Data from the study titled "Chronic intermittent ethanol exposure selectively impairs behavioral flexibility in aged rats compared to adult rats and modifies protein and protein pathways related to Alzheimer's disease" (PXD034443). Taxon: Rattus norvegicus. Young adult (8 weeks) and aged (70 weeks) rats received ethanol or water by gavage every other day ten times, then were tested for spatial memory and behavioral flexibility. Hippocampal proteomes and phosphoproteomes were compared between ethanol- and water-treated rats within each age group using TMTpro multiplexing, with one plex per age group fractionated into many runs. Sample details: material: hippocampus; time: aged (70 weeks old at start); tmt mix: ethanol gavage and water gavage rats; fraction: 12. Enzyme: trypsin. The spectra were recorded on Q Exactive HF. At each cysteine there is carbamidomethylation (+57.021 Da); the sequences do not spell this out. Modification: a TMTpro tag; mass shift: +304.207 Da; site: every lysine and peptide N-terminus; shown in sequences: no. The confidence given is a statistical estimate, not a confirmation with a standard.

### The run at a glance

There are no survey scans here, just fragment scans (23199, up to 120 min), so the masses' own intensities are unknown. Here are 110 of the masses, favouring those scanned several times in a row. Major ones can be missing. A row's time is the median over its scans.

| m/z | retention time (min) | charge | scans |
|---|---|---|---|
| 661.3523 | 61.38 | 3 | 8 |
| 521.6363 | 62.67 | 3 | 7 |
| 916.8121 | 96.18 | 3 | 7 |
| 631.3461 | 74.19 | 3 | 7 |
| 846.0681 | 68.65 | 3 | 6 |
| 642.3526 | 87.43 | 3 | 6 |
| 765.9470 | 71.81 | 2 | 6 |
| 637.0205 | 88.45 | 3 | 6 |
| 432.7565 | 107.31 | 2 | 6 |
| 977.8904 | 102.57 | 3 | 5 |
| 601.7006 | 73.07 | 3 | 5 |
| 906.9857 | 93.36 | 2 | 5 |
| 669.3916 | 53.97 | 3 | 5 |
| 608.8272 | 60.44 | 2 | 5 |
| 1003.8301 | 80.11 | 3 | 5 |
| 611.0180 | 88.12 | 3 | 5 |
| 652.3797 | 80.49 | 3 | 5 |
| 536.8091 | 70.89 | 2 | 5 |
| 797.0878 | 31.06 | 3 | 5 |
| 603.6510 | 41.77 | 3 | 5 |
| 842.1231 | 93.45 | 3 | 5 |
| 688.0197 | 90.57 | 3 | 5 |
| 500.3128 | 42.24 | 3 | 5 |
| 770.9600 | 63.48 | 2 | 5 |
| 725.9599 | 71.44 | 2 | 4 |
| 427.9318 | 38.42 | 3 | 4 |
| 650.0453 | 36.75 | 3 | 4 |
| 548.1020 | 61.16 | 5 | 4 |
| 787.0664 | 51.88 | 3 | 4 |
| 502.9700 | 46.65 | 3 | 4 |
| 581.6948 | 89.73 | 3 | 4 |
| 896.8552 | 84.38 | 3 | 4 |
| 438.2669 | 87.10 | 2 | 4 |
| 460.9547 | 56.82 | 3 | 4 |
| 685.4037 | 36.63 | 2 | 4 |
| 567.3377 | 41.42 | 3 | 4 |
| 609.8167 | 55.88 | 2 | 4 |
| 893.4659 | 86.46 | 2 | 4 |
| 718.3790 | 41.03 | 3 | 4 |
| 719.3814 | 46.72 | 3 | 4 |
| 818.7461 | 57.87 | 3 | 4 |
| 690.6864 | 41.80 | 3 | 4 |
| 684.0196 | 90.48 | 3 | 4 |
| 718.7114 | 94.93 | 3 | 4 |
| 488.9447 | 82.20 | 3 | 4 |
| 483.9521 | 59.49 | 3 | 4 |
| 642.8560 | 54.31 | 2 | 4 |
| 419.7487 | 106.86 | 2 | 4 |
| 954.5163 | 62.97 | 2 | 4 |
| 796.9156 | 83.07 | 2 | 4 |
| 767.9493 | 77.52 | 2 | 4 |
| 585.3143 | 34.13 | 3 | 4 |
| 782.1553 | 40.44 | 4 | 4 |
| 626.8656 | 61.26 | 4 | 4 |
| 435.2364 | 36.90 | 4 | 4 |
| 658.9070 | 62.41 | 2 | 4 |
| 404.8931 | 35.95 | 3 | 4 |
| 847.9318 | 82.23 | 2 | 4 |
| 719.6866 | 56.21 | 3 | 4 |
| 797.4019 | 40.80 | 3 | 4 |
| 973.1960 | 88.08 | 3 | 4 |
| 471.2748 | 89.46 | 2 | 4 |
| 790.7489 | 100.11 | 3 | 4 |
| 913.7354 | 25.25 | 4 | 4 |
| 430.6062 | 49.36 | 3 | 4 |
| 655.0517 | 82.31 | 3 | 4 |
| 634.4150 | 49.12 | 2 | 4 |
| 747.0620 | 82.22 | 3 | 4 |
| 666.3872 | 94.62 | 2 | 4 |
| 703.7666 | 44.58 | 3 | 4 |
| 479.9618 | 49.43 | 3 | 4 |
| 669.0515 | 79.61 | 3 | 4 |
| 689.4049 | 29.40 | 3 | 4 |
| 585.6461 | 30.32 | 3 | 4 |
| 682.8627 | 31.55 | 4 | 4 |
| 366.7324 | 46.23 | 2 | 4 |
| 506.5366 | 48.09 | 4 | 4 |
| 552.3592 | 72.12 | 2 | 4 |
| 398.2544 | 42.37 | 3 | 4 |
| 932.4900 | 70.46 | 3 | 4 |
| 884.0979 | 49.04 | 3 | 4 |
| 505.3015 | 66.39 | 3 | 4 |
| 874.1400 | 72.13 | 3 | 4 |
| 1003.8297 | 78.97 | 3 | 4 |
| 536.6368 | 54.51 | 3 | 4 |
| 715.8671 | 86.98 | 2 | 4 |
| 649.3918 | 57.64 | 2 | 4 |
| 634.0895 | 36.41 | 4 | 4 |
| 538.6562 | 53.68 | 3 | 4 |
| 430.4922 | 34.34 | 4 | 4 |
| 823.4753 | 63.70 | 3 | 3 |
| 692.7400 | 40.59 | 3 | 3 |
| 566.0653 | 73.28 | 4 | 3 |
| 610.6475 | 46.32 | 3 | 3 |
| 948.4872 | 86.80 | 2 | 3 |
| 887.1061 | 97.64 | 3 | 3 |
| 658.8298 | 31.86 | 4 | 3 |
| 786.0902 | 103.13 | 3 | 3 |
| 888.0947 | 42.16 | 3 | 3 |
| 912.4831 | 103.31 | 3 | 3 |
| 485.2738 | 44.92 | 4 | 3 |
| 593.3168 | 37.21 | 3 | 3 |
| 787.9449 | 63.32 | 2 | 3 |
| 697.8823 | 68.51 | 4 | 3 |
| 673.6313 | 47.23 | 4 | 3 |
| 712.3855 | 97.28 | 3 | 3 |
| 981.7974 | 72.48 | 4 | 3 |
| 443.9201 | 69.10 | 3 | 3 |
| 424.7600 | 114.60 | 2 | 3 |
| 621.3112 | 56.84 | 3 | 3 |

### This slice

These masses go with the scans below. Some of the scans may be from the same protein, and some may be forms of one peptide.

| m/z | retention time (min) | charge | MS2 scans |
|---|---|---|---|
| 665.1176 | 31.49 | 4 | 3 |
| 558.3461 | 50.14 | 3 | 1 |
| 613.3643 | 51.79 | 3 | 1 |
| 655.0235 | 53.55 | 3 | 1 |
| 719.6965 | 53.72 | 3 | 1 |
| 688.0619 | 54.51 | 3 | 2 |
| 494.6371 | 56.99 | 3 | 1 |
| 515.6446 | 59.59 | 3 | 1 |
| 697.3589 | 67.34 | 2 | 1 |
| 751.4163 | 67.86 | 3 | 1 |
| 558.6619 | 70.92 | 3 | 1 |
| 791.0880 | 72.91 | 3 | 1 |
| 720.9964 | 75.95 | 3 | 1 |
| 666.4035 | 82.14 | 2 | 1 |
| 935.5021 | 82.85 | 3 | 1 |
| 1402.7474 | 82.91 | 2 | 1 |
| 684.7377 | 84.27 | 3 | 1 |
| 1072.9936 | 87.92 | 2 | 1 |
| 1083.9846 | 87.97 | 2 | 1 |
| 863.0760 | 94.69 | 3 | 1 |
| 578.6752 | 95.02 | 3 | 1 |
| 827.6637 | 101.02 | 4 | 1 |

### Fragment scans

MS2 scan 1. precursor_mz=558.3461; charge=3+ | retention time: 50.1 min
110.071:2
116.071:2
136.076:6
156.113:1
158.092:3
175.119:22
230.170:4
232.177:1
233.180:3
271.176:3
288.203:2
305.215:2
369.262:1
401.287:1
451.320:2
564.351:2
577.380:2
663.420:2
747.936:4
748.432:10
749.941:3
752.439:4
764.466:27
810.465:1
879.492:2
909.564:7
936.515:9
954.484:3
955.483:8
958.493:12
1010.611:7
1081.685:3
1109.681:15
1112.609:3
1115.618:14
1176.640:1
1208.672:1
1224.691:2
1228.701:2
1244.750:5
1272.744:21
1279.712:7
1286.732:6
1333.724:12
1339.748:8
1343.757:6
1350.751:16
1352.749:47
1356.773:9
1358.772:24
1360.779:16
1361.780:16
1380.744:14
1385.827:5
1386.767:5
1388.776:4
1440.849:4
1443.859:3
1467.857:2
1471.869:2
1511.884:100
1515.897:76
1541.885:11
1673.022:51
First choice: KGDTVYILR
Certainty: 99%
Other candidates: none found
Protein: Sorbin and SH3 domain containing 2 (Sorbs2, A0ABK0LBD9)
Ions assigned: 136.08: imm(Y) | 158.09: y1-17 | 175.12: y1 | 271.18: y2-17 | 288.20: y2 | 305.22: cleaved tag | 369.26: b1^2+ | 401.29: y3 | 564.35: y4 | 663.42: y5 | 764.47: y6 | 879.49: y7 | 909.56: b3 | 936.52: y8 | 1010.61: b4 | 1081.69: a5 | 1109.68: b5 | 1244.75: a6 | 1272.74: b6 | 1385.83: b7 | 1673.02: parent

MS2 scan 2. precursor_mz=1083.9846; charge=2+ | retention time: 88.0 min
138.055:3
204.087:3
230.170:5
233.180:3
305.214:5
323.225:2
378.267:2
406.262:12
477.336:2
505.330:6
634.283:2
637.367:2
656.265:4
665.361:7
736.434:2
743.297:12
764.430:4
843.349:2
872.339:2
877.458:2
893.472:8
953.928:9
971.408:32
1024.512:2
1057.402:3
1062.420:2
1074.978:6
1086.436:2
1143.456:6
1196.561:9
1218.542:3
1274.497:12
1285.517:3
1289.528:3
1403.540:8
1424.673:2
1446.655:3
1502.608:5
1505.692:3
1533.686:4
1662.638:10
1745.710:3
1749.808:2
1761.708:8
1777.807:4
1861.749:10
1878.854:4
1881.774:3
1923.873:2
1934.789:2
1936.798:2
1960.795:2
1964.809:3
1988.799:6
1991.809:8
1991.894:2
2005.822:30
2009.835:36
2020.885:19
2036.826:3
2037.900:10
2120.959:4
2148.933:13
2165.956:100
First choice: not identified

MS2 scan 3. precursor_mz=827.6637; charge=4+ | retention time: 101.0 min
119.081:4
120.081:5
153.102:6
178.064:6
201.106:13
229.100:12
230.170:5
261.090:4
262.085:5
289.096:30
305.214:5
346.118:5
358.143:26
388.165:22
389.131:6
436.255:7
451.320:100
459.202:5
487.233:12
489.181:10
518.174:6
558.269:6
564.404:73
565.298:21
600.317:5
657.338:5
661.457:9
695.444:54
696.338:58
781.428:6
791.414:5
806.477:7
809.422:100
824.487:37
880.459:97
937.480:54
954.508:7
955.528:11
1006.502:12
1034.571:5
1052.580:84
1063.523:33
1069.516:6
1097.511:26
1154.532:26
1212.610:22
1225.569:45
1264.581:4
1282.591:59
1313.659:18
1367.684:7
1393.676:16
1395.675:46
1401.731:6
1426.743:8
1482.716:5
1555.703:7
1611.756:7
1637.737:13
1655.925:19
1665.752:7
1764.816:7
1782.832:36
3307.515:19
First choice: MEMLAGCGAGICQVVITCPMEMLK
Certainty: 99%
Other candidates: none found
Protein: Mitochondrial glutamate carrier 2 (Slc25a18, Q505J6)
Ions assigned: 201.11: internal PM-28 | 229.10: internal PM | 261.09: internal EM | 262.09: internal TC | 289.10: internal CQ | 305.21: cleaved tag | 346.12: internal AGCG | 358.14: internal PME | 388.17: internal CQV | 389.13: internal CPM | 436.26: b1 | 451.32: y1 | 459.20: internal GICQ | 487.23: internal CQVV | 489.18: internal PMEM | 518.17: internal CPME | 564.40: y2 | 565.30: b2 | 657.34: y8^2+ | 695.44: y3 | 696.34: b3 | 781.43: a4 | 791.41: b4-18 | 806.48: y4-18 | 809.42: b4 | 824.49: y4 | 880.46: b5 | 937.48: b6 | 955.53: y5 | 1034.57: y6-18 | 1052.58: y6 | 1069.52: a7 | 1097.51: b7 | 1154.53: b8 | 1212.61: y7 | 1225.57: b9 | 1264.58: b10-18 | 1282.59: b10 | 1313.66: y8 | 1367.68: a11 | 1395.68: b11 | 1426.74: y9 | 1555.70: b12 | 1665.75: b13-18 | 1764.82: b14-18 | 1782.83: b14

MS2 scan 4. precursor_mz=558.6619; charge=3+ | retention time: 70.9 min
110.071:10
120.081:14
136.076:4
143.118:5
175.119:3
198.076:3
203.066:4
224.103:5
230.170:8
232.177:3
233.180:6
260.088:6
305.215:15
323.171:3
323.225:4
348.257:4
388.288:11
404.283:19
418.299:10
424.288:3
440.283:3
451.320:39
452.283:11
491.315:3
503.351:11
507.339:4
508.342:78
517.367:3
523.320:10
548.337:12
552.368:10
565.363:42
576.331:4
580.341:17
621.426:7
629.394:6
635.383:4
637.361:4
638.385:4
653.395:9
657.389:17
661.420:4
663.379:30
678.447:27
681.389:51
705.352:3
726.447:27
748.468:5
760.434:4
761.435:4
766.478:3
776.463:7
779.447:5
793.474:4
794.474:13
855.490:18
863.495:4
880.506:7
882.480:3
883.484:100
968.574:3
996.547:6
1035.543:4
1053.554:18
First choice: FAGTLSDGLGK
Certainty: 99%
Other candidates: none found
Protein: Vacuolar protein sorting 13 homolog D (Vps13d, A0A8I6GHP9)
Ions assigned: 120.08: imm(F) | 203.07: internal SD | 260.09: internal SDG | 305.22: cleaved tag | 424.29: a1 | 451.32: y1 | 452.28: b1 | 491.32: y2-17 | 508.34: y2 | 523.32: b2 | 576.33: y9^2+ | 580.34: b3 | 621.43: y3 | 653.40: a4 | 661.42: y4-17 | 663.38: b4-18 | 678.45: y4 | 681.39: b4 | 766.48: a5 | 776.46: b5-18 | 793.47: y5 | 794.47: b5 | 863.50: b6-18 | 880.51: y6 | 1035.54: b8-18 | 1053.55: b8

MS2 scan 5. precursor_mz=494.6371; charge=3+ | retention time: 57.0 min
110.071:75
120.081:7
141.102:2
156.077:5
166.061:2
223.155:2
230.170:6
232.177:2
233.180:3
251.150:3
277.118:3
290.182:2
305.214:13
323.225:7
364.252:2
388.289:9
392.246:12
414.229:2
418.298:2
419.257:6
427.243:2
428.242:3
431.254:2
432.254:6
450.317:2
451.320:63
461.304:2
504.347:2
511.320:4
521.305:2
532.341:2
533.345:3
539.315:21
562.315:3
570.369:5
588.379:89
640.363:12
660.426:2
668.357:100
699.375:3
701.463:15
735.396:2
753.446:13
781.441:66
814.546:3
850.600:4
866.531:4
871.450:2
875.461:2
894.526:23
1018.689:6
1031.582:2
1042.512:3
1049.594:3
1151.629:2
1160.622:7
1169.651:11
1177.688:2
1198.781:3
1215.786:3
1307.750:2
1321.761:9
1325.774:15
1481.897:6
First choice: SFELLHK
Certainty: 99%
Other candidates: none found
Protein: DNA damage-binding protein 1 (Ddb1, Q9ESW0)
Ions assigned: 110.07: imm(H) | 120.08: imm(F) | 223.16: internal LH-28 | 251.15: internal LH | 277.12: internal FE | 305.21: cleaved tag | 364.25: a1 | 392.25: b1 | 451.32: y1 | 511.32: a2 | 521.31: b2-18 | 539.32: b2 | 570.37: y2-18 | 588.38: y2 | 640.36: a3 | 668.36: b3 | 701.46: y3 | 753.45: a4 | 781.44: b4 | 814.55: y4 | 866.53: a5 | 894.53: b5 | 1031.58: b6 | 1481.90: parent

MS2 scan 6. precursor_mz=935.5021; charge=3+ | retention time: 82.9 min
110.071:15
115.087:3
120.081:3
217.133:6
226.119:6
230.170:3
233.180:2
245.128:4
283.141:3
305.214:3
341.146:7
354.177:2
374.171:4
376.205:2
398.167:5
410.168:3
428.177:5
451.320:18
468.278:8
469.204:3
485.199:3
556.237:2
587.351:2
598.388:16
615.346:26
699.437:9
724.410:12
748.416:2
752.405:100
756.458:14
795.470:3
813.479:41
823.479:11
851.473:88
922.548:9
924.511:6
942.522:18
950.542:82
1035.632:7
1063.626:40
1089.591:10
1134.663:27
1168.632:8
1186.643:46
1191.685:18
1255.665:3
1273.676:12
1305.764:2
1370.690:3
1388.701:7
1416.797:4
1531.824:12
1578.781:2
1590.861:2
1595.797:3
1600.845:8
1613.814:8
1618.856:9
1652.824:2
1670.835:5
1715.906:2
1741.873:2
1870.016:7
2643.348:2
First choice: YFHVVIAGPQDSPFEGGTFK
Certainty: 99%
Other candidates: none found
Protein: Ubiquitin-conjugating enzyme E2 N (Ube2n, Q9EQX9)
Ions assigned: 110.07: imm(H) | 120.08: imm(F) | 217.13: internal PF-28 | 226.12: internal PQ | 245.13: internal PF | 283.14: internal GPQ | 305.21: cleaved tag | 341.15: internal PQD | 354.18: internal AGPQ | 374.17: internal PFE | 398.17: internal GPQD | 428.18: internal PQDS | 451.32: y1 | 468.28: b1 | 587.35: a2 | 598.39: y2 | 615.35: b2 | 699.44: y3 | 724.41: a3 | 752.41: b3 | 756.46: y4 | 795.47: y5-18 | 813.48: y5 | 823.48: a4 | 851.47: b4 | 922.55: a5 | 924.51: y6-18 | 942.52: y6 | 950.54: b5 | 1035.63: a6 | 1063.63: b6 | 1089.59: y7 | 1134.66: b7 | 1168.63: y8-18 | 1186.64: y8 | 1191.69: b8 | 1255.67: y9-18 | 1273.68: y9 | 1370.69: y10-18 | 1388.70: y10 | 1416.80: b10 | 1531.82: b11 | 1590.86: a12 | 1595.80: y12-18 | 1600.85: b12-18 | 1613.81: y12 | 1618.86: b12 | 1652.82: y13-18 | 1670.84: y13 | 1715.91: b13 | 1741.87: y14

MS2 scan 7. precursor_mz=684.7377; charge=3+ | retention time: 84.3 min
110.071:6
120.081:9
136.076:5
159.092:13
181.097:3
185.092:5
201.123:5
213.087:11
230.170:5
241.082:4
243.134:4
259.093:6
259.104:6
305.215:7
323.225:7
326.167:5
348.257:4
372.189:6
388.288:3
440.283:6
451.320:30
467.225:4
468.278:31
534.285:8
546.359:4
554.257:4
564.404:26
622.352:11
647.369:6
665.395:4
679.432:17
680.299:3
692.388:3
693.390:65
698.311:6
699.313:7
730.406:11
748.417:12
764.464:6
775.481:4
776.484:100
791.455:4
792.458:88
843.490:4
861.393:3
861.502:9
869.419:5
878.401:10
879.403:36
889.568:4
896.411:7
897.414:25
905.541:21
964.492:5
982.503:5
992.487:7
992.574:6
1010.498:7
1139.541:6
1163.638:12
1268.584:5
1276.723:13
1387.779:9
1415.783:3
First choice: YPGAVLSGNLPDLK
Certainty: 99%
Other candidates: none found
Protein: Vacuolar protein sorting 13 homolog D (Vps13d, A0A8I6GHP9)
Ions assigned: 136.08: imm(Y) | 185.09: internal PD-28 | 201.12: internal LS | 213.09: internal PD | 259.10: internal SGN | 305.22: cleaved tag | 372.19: internal LSGN | 440.28: a1 | 451.32: y1 | 468.28: b1 | 564.40: y2 | 622.35: b3 | 665.40: a4 | 679.43: y3 | 693.39: b4 | 764.46: a5 | 776.48: y4 | 792.46: b5 | 889.57: y5 | 905.54: b6 | 992.57: b7 | 1163.64: b9 | 1276.72: b10

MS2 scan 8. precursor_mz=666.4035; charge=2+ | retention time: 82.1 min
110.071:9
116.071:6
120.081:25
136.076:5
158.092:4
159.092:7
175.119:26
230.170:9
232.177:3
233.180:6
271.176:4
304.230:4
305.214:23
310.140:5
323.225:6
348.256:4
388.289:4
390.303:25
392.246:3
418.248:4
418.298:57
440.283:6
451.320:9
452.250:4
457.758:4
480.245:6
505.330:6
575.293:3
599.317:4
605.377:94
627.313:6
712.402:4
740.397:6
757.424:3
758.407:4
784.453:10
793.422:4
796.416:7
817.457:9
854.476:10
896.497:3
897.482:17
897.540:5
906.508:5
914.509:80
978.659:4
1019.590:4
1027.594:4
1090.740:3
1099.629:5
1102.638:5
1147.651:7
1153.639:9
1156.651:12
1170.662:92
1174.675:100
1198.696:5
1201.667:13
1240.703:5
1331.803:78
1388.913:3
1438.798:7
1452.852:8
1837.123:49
First choice: LPPDGLFLR
Certainty: 99%
Other candidates: none found
Protein: Leucine-rich repeat and fibronectin type III domain-containing protein 1 (Lrfn1, P0C7J6)
Ions assigned: 120.08: imm(F) | 158.09: y1-17 | 175.12: y1 | 271.18: y2-17 | 305.21: cleaved tag | 310.14: internal PPD | 390.30: a1 | 418.25: y3-17 | 418.30: b1 | 457.76: y8^2+ | 480.25: internal PPDGL | 605.38: y5 | 627.31: internal PPDGLF | 784.45: b5 | 817.46: y7 | 896.50: y8-18 | 897.48: y8-17 | 897.54: b6 | 914.51: y8 | 1331.80: parent

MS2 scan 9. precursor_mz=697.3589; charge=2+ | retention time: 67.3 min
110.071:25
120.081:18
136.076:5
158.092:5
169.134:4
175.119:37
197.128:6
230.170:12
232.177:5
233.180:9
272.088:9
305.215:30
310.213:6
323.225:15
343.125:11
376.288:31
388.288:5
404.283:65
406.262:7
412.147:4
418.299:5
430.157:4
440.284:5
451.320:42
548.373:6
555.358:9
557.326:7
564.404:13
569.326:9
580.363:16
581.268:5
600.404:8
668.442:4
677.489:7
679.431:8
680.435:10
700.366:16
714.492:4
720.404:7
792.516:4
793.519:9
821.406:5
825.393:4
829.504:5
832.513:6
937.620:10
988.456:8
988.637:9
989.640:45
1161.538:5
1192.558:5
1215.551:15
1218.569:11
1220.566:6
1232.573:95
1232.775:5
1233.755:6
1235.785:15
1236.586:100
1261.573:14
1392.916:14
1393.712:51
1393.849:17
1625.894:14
First choice: TYMLFGSDR
Certainty: 90%
Other candidates: none found
Protein: Glutathione S-transferase kappa 1 (Gstk1, P24473)
Ions assigned: 120.08: imm(F) | 136.08: imm(Y) | 158.09: y1-17 | 175.12: y1 | 305.22: cleaved tag | 406.26: b1 | 569.33: b2 | 581.27: y5 | 700.37: b3 | 825.39: y7 | 988.46: y8 | 1393.71: parent
Further peaks fit a co-eluting peptide: VPVIVEK (2+), giving 451.32: y1 | 580.36: y2 | 600.40: b3 | 679.43: y3 | 792.52: y4 | 988.64: y6

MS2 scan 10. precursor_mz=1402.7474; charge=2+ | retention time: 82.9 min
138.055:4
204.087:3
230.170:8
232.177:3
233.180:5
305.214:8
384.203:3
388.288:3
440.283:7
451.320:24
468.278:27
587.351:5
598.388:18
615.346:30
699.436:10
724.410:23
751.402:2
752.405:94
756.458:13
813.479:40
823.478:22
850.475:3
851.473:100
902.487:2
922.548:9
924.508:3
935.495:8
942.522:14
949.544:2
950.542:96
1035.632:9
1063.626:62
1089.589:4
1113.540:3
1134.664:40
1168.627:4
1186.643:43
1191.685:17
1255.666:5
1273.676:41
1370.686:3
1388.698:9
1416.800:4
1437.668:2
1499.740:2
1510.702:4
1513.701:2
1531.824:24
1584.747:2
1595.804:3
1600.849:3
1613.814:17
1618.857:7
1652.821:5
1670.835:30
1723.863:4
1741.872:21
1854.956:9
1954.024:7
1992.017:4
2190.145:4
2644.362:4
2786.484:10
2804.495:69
Same neutral mass as scan 6, in a different charge state and at about the same time. The peaks in common include scan 6's y6, y7, y8, y9, y10, y12, y13 and y14.
First choice: YFHVVIAGPQDSPFEGGTFK
Certainty: 99%
Other candidates: none found
Protein: Ubiquitin-conjugating enzyme E2 N (Ube2n, Q9EQX9)
Ions assigned: 305.21: cleaved tag | 384.20: internal FHV | 440.28: a1 | 451.32: y1 | 468.28: b1 | 587.35: a2 | 598.39: y2 | 615.35: b2 | 699.44: y3 | 724.41: a3 | 752.41: b3 | 756.46: y4 | 813.48: y5 | 823.48: a4 | 851.47: b4 | 922.55: a5 | 924.51: y6-18 | 942.52: y6 | 950.54: b5 | 1035.63: a6 | 1063.63: b6 | 1089.59: y7 | 1134.66: b7 | 1168.63: y8-18 | 1186.64: y8 | 1191.69: b8 | 1255.67: y9-18 | 1273.68: y9 | 1370.69: y10-18 | 1388.70: y10 | 1416.80: b10 | 1499.74: y11-17 | 1531.82: b11 | 1595.80: y12-18 | 1600.85: b12-18 | 1613.81: y12 | 1618.86: b12 | 1652.82: y13-18 | 1670.84: y13 | 1723.86: y14-18 | 1741.87: y14 | 1854.96: y15 | 1954.02: y16 | 1992.02: b15 | 2190.15: y18 | 2804.50: parent

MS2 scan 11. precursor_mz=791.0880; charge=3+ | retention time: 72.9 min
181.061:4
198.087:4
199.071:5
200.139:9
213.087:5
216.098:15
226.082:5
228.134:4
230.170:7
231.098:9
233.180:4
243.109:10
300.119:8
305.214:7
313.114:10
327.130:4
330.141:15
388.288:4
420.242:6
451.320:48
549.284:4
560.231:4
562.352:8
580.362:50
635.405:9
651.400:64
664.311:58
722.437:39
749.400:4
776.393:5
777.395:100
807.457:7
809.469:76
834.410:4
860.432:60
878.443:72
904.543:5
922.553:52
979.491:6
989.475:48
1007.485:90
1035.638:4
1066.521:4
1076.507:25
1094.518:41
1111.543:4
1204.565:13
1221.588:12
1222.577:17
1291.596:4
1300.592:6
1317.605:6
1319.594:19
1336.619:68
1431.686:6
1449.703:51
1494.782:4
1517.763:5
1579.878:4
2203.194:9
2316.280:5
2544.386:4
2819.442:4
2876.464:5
First choice: DEDITESQNILSAAEK
Certainty: 99%
Other candidates: none found
Protein: Glutathione S-transferase kappa 1 (Gstk1, P24473)
Ions assigned: 198.09: internal SQ-18 | 200.14: internal NI-28 | 213.09: internal TE-18 | 216.10: internal SQ | 228.13: internal NI | 231.10: internal TE | 243.11: internal QN | 305.21: cleaved tag | 330.14: internal SQN | 420.24: b1 | 451.32: y1 | 549.28: b2 | 562.35: y2-18 | 580.36: y2 | 651.40: y3 | 664.31: b3 | 722.44: y4 | 749.40: a4 | 777.40: b4 | 809.47: y5 | 860.43: b5-18 | 878.44: b5 | 904.54: y6-18 | 922.55: y6 | 979.49: a6 | 989.48: b6-18 | 1007.49: b6 | 1035.64: y7 | 1066.52: a7 | 1076.51: b7-18 | 1094.52: b7 | 1204.57: b8-18 | 1222.58: b8 | 1319.59: b9-17 | 1336.62: b9 | 1431.69: b10-18 | 1449.70: b10

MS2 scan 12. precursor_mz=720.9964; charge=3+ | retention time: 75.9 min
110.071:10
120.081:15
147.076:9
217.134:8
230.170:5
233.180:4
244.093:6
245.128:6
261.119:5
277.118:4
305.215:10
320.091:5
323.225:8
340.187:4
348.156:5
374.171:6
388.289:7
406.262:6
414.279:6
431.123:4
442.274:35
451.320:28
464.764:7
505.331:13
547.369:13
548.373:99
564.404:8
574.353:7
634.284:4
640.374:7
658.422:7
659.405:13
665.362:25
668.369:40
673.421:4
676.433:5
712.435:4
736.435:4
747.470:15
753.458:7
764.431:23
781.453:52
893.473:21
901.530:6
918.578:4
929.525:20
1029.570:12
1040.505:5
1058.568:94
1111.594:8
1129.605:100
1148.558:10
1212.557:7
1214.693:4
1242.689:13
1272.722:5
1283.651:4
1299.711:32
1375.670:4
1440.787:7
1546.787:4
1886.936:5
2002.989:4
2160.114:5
First choice: TVCVEM[+15.9949]GDVESPFENQ
Certainty: 99%
Other candidates: none found
Protein: 4-trimethylaminobutyraldehyde dehydrogenase (Aldh9a1, A0A0G2JSI1)
Ions assigned: 120.08: imm(F) | 147.08: y1 | 244.09: y2-17 | 261.12: y2 | 305.22: cleaved tag | 406.26: b1 | 505.33: b2 | 634.28: y5 | 665.36: b3 | 736.44: a4 | 764.43: b4 | 893.47: b5 | 1040.51: b6 | 1148.56: b8-64 | 1212.56: b8

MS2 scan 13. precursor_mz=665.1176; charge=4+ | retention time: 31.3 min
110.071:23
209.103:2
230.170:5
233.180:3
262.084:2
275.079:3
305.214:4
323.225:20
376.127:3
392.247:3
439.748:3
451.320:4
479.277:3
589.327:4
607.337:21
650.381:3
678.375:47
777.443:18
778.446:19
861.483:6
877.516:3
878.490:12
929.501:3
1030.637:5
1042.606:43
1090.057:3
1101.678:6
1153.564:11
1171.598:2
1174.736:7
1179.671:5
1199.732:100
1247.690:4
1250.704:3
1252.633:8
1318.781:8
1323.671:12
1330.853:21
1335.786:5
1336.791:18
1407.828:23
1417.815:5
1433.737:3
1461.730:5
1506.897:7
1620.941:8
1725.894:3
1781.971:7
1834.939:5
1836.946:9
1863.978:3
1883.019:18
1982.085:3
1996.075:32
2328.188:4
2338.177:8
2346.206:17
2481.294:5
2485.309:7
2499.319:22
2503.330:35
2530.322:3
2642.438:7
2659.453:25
First choice: unassigned

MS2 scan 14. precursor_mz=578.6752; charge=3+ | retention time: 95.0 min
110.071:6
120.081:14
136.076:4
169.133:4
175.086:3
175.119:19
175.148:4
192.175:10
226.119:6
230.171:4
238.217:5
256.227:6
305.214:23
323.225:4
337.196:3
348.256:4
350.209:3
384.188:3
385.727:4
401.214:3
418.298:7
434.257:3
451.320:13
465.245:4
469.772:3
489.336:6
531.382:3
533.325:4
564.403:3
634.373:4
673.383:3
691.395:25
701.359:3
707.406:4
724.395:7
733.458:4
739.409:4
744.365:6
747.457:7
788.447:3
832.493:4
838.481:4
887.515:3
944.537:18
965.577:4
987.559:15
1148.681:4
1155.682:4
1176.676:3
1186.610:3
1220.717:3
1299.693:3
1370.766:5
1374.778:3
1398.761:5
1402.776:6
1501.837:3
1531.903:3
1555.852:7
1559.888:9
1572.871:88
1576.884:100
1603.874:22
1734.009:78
First choice: LISELLPQIPER with a sodium ion in place of a proton (+21.982 Da); the site is not settled
Certainty: 40%
Other candidates: other (60%)
Protein: Sorbin and SH3 domain containing 2 (Sorbs2, A0ABK0LBD9), if the peptide is right
Ions assigned: 175.12: y1 | 305.21: cleaved tag | 384.19: y3-17 | 401.21: y3 | 418.30: b1 | 531.38: b2 | 739.41: y6 | 965.58: y8 | 1186.61: y10-17 | 1220.72: b8 | 1299.69: y11-17 | 1531.90: a11 | 1559.89: b11 | 1734.01: parent

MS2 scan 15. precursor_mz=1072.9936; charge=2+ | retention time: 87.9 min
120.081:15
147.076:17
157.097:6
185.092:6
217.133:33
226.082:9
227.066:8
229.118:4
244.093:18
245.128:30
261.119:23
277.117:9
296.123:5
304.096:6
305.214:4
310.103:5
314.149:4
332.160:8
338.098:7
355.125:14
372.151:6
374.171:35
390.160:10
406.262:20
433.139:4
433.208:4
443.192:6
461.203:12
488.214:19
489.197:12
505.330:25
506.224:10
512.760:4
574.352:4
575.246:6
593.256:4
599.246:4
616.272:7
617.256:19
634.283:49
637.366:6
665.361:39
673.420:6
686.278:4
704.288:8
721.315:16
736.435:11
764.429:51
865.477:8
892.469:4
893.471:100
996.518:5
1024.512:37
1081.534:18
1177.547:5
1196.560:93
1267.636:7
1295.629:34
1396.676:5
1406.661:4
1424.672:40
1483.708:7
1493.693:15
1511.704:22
Relative to scan 12, the neutral mass is about 15.99 Da lighter. Recurring here: that scan's b1, b2, b3, b4, b5, y1, y2 and y5. Shifted by that mass: scan 12's b6 to 1024.51, b8 to 1196.56.
First choice: TVCVEMGDVESPFENQ
Certainty: 99%
Other candidates: none found
Protein: 4-trimethylaminobutyraldehyde dehydrogenase (Aldh9a1, A0A0G2JSI1)
Ions assigned: 120.08: imm(F) | 147.08: y1 | 157.10: internal SP-28 | 185.09: internal SP | 217.13: internal PF-28 | 229.12: internal VE | 244.09: y2-17 | 245.13: internal PF | 261.12: y2 | 277.12: internal FE | 304.10: internal MGD | 305.21: cleaved tag | 314.15: internal SPF-18 | 332.16: internal SPF | 372.15: y3-18 | 374.17: internal PFE | 390.16: y3 | 406.26: b1 | 433.14: internal EMGD | 461.20: internal ESPF | 488.21: internal VCVE | 505.33: b2 | 616.27: y5-18 | 617.26: y5-17 | 634.28: y5 | 637.37: a3 | 665.36: b3 | 704.29: y6-17 | 721.32: y6 | 736.44: a4 | 764.43: b4 | 865.48: a5 | 893.47: b5 | 996.52: a6 | 1024.51: b6 | 1081.53: b7 | 1196.56: b8 | 1267.64: a9 | 1295.63: b9 | 1396.68: a10 | 1406.66: b10-18 | 1424.67: b10 | 1483.71: a11 | 1493.69: b11-18 | 1511.70: b11

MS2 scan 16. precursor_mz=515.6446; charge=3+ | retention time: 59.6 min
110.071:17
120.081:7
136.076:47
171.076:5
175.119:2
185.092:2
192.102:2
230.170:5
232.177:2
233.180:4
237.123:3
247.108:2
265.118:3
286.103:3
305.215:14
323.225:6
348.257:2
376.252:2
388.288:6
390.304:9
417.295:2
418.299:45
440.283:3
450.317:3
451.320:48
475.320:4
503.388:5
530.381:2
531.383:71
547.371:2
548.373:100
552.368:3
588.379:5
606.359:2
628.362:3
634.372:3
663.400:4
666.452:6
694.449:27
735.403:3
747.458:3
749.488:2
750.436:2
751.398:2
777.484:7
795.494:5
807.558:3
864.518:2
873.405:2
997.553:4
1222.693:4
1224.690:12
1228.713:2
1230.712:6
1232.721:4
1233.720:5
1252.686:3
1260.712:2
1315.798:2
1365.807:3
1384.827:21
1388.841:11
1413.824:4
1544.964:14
First choice: LIYTSDPK
Certainty: 99%
Other candidates: none found
Protein: Vacuolar protein sorting 13 homolog D (Vps13d, A0A8I6GHP9)
Ions assigned: 136.08: imm(Y) | 237.12: internal YT-28 | 247.11: internal YT-18 | 265.12: internal YT | 305.22: cleaved tag | 390.30: a1 | 418.30: b1 | 451.32: y1 | 503.39: a2 | 531.38: b2 | 548.37: y2 | 663.40: y3 | 666.45: a3 | 694.45: b3 | 750.44: y4 | 777.48: b4-18 | 795.49: b4 | 864.52: b5-18 | 997.55: b6

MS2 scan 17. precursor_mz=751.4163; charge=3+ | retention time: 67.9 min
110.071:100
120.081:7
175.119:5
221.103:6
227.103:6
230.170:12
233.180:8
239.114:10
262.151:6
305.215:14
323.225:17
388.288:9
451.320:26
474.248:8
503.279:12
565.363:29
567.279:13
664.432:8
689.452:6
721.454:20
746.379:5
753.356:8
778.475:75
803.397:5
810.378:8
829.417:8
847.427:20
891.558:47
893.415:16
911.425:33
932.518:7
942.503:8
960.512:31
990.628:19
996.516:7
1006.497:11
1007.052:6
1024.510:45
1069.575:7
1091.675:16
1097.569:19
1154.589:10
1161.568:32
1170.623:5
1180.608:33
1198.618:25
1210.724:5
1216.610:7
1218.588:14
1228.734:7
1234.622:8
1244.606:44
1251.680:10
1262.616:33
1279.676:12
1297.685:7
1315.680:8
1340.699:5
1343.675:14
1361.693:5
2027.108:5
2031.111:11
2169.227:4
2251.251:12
First choice: M[+15.9949]DWGTLHTVIGGVNK
Certainty: 99%
Other candidates: none found
Protein: Gap junction protein (Gjb6, A6KHB2)
Ions assigned: 110.07: imm(H) | 221.10: internal HT-18 | 239.11: internal HT | 305.22: cleaved tag | 451.32: y1 | 503.28: b2-64 | 565.36: y2 | 567.28: b2 | 664.43: y3 | 721.45: y4 | 746.38: b4-64 | 753.36: b3 | 778.48: y5 | 810.38: b4 | 847.43: b5-64 | 891.56: y6 | 893.42: b5-18 | 911.43: b5 | 960.51: b6-64 | 990.63: y7 | 996.52: a6 | 1006.50: b6-18 | 1024.51: b6 | 1091.68: y8 | 1097.57: b7-64 | 1161.57: b7 | 1198.62: b8-64 | 1210.72: y9-18 | 1228.73: y9 | 1234.62: a8 | 1244.61: b8-18 | 1262.62: b8 | 1297.69: b9-64 | 1343.68: b9-18 | 1361.69: b9

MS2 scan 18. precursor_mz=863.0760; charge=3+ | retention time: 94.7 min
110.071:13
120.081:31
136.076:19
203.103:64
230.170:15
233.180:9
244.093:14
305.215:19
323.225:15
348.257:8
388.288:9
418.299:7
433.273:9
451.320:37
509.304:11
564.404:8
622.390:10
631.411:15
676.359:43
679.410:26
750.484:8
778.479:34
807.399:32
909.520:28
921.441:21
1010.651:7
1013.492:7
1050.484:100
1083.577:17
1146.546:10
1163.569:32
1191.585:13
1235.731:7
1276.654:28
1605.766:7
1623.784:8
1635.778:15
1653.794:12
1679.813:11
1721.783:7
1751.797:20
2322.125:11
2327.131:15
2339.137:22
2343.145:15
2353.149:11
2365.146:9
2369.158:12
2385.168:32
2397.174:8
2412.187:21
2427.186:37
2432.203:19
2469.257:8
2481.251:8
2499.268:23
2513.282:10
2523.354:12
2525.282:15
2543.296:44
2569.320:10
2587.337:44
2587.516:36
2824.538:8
First choice: QNEMNELISDSGQN[+0.9840]AITSFPS
Certainty: 70%
Other candidates: QNEMNELISDSGQ[+0.9840]NAITSFPS (20%)
Too few site-determining ions to place the modification firmly.
Protein: Gap junction protein (Gjb6, A6KHB2)
Ions assigned for the leading candidate: 120.08: imm(F) | 203.10: y2 | 305.22: cleaved tag | 433.27: b1 | 676.36: b3 | 807.40: b4 | 921.44: b5 | 1050.48: b6 | 1146.55: b7-17 | 1163.57: b7 | 1276.65: b8

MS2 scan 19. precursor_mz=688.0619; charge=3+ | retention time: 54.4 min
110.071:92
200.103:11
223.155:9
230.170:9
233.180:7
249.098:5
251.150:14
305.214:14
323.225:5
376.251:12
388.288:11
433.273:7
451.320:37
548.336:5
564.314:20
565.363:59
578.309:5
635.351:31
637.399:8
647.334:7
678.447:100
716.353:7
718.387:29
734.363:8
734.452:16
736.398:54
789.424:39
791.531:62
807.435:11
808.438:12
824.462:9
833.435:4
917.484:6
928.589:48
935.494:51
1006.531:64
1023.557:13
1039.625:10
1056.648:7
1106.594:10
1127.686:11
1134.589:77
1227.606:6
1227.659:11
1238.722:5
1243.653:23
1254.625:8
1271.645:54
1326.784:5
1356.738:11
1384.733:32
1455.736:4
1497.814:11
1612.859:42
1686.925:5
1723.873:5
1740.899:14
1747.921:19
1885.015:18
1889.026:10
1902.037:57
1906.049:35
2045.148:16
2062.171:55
First choice: AGMATAQAQHLLNK
Certainty: 99%
Other candidates: none found
Protein: Glutathione S-transferase kappa 1 (Gstk1, P24473)
Ions assigned: 110.07: imm(H) | 200.10: internal AQ | 223.16: internal HL-28 | 251.15: internal HL | 305.21: cleaved tag | 376.25: b1 | 433.27: b2 | 451.32: y1 | 548.34: y2-17 | 564.31: b3 | 565.36: y2 | 635.35: b4 | 678.45: y3 | 718.39: b5-18 | 736.40: b5 | 789.42: b6-18 | 791.53: y4 | 807.44: b6 | 917.48: b7-18 | 928.59: y5 | 935.49: b7 | 1006.53: b8 | 1039.63: y6-17 | 1056.65: y6 | 1106.59: a9 | 1127.69: y7 | 1134.59: b9 | 1238.72: y8-17 | 1243.65: a10 | 1254.63: b10-17 | 1271.65: b10 | 1326.78: y9 | 1356.74: a11 | 1384.73: b11 | 1497.81: b12 | 1686.93: y13 | 2062.17: parent

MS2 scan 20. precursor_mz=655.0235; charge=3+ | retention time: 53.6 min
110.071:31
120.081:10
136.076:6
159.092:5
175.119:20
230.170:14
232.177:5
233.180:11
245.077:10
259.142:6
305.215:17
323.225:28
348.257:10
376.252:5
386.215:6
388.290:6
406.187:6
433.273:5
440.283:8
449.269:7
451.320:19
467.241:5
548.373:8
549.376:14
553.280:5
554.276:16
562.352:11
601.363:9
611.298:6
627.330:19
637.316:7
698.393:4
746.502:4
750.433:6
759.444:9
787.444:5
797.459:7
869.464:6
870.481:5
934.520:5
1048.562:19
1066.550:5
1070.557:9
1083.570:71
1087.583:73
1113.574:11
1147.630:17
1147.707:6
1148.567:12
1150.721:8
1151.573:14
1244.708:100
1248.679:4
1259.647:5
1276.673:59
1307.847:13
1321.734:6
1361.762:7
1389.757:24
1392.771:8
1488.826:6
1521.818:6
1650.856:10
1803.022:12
First choice: QHQVHNVEIVVLED
Certainty: 99%
Other candidates: none found
Protein: Glucocorticoid modulatory element-binding protein 1 (Gmeb1, Q9QUZ8)
Ions assigned: 110.07: imm(H) | 245.08: y2-18 | 305.22: cleaved tag | 433.27: b1 | 698.39: b3 | 797.46: b4 | 934.52: b5 | 1048.56: b6 | 1147.63: b7 | 1248.68: a8 | 1259.65: b8-17 | 1276.67: b8 | 1361.76: a9 | 1389.76: b9 | 1488.83: b10

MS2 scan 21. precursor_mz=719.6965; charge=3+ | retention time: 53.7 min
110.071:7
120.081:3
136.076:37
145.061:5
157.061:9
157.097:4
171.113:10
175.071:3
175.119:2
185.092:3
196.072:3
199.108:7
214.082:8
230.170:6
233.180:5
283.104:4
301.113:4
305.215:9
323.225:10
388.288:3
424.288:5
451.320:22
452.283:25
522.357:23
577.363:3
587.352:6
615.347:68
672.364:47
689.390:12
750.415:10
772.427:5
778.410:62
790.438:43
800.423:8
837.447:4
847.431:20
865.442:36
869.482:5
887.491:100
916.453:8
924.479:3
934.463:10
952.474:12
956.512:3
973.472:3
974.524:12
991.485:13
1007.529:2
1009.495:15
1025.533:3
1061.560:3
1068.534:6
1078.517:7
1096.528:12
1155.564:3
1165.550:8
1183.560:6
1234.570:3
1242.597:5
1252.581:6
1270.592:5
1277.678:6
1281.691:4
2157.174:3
First choice: unassigned

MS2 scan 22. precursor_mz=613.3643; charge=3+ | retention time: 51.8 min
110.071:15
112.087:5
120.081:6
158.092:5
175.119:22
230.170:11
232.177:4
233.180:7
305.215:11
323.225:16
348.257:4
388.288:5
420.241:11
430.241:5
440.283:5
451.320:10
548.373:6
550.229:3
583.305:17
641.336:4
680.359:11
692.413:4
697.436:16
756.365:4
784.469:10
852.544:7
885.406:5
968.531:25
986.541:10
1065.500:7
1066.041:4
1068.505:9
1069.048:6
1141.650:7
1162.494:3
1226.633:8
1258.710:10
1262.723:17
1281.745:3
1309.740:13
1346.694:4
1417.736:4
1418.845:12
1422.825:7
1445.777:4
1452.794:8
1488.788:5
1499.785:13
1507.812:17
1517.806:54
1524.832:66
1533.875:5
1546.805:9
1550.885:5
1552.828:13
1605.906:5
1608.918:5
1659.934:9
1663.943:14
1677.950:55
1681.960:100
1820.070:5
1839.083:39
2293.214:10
First choice: DKW[+15.9949]SPALQIR
Certainty: 90%
Other candidates: none found
Protein: Ubiquitin-conjugating enzyme E2 N (Ube2n, Q9EQX9)
Ions assigned: 112.09: imm(R-17) | 158.09: y1-17 | 175.12: y1 | 305.22: cleaved tag | 420.24: b1 | 697.44: y6 | 784.47: y7 | 852.54: b2 | 968.53: y8-18 | 986.54: y8 | 1141.65: b4 | 1281.75: a6 | 1309.74: b6 | 1418.85: y9 | 1422.83: b7 | 1550.89: b8

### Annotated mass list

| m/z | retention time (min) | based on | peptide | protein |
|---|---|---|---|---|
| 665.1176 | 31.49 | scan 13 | not assigned | - |
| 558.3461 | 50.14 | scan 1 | KGDTVYILR | Sorbs2 |
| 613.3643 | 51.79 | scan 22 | DKW[+15.9949]SPALQIR | Ube2n |
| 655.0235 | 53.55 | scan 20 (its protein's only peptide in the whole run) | QHQVHNVEIVVLED | Gmeb1 (rests on one peptide) |
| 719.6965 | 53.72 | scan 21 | not assigned | - |
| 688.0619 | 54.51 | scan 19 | AGMATAQAQHLLNK | Gstk1 |
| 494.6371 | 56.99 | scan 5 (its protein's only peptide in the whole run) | SFELLHK | Ddb1 (rests on one peptide) |
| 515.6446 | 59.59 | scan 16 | LIYTSDPK | Vps13d |
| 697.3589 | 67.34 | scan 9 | TYMLFGSDR | Gstk1 |
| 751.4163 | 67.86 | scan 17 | M[+15.9949]DWGTLHTVIGGVNK | Gjb6 |
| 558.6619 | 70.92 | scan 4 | FAGTLSDGLGK | Vps13d |
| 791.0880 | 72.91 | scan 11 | DEDITESQNILSAAEK | Gstk1 |
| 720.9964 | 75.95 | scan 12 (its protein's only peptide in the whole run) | TVCVEM[+15.9949]GDVESPFENQ | Aldh9a1 (rests on one peptide) |
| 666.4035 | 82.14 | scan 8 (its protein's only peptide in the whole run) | LPPDGLFLR | Lrfn1 (rests on one peptide) |
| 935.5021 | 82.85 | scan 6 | YFHVVIAGPQDSPFEGGTFK | Ube2n |
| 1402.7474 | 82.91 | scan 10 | YFHVVIAGPQDSPFEGGTFK | Ube2n |
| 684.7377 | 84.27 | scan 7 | YPGAVLSGNLPDLK | Vps13d |
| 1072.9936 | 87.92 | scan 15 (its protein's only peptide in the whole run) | TVCVEMGDVESPFENQ | Aldh9a1 (rests on one peptide) |
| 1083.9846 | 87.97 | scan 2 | not assigned | - |
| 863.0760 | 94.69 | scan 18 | QNEMNELISDSGQN[+0.9840]AITSFPS (site uncertain) | Gjb6 |
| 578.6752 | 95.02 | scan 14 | LISELLPQIPER and a sodium ion in place of a proton (+21.982 Da), position not fixed by the fragments (only a guess) | Sorbs2, if the peptide is right |
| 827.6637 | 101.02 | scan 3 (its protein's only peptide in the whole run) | MEMLAGCGAGICQVVITCPMEMLK | Slc25a18 (rests on one peptide) |

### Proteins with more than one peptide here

- Scans 4, 7 and 16: 3 peptides of Vacuolar protein sorting 13 homolog D (Vps13d, A0A8I6GHP9). These scans cover residues 863-884 and 4114-4124 of its 4390 residues.
- Scans 6, 10 and 22: 2 peptides of Ubiquitin-conjugating enzyme E2 N (Ube2n, Q9EQX9). These scans cover residues 34-53 and 93-102 of its 152 residues.
- Scans 9, 11 and 19: 3 peptides of Glutathione S-transferase kappa 1 (Gstk1, P24473). These scans cover residues 129-158 and 194-202 of its 226 residues.
- Scans 17 and 18: 2 peptides of Gap junction protein (Gjb6, A6KHB2). These scans cover residues 1-15 and 241-261 of its 261 residues.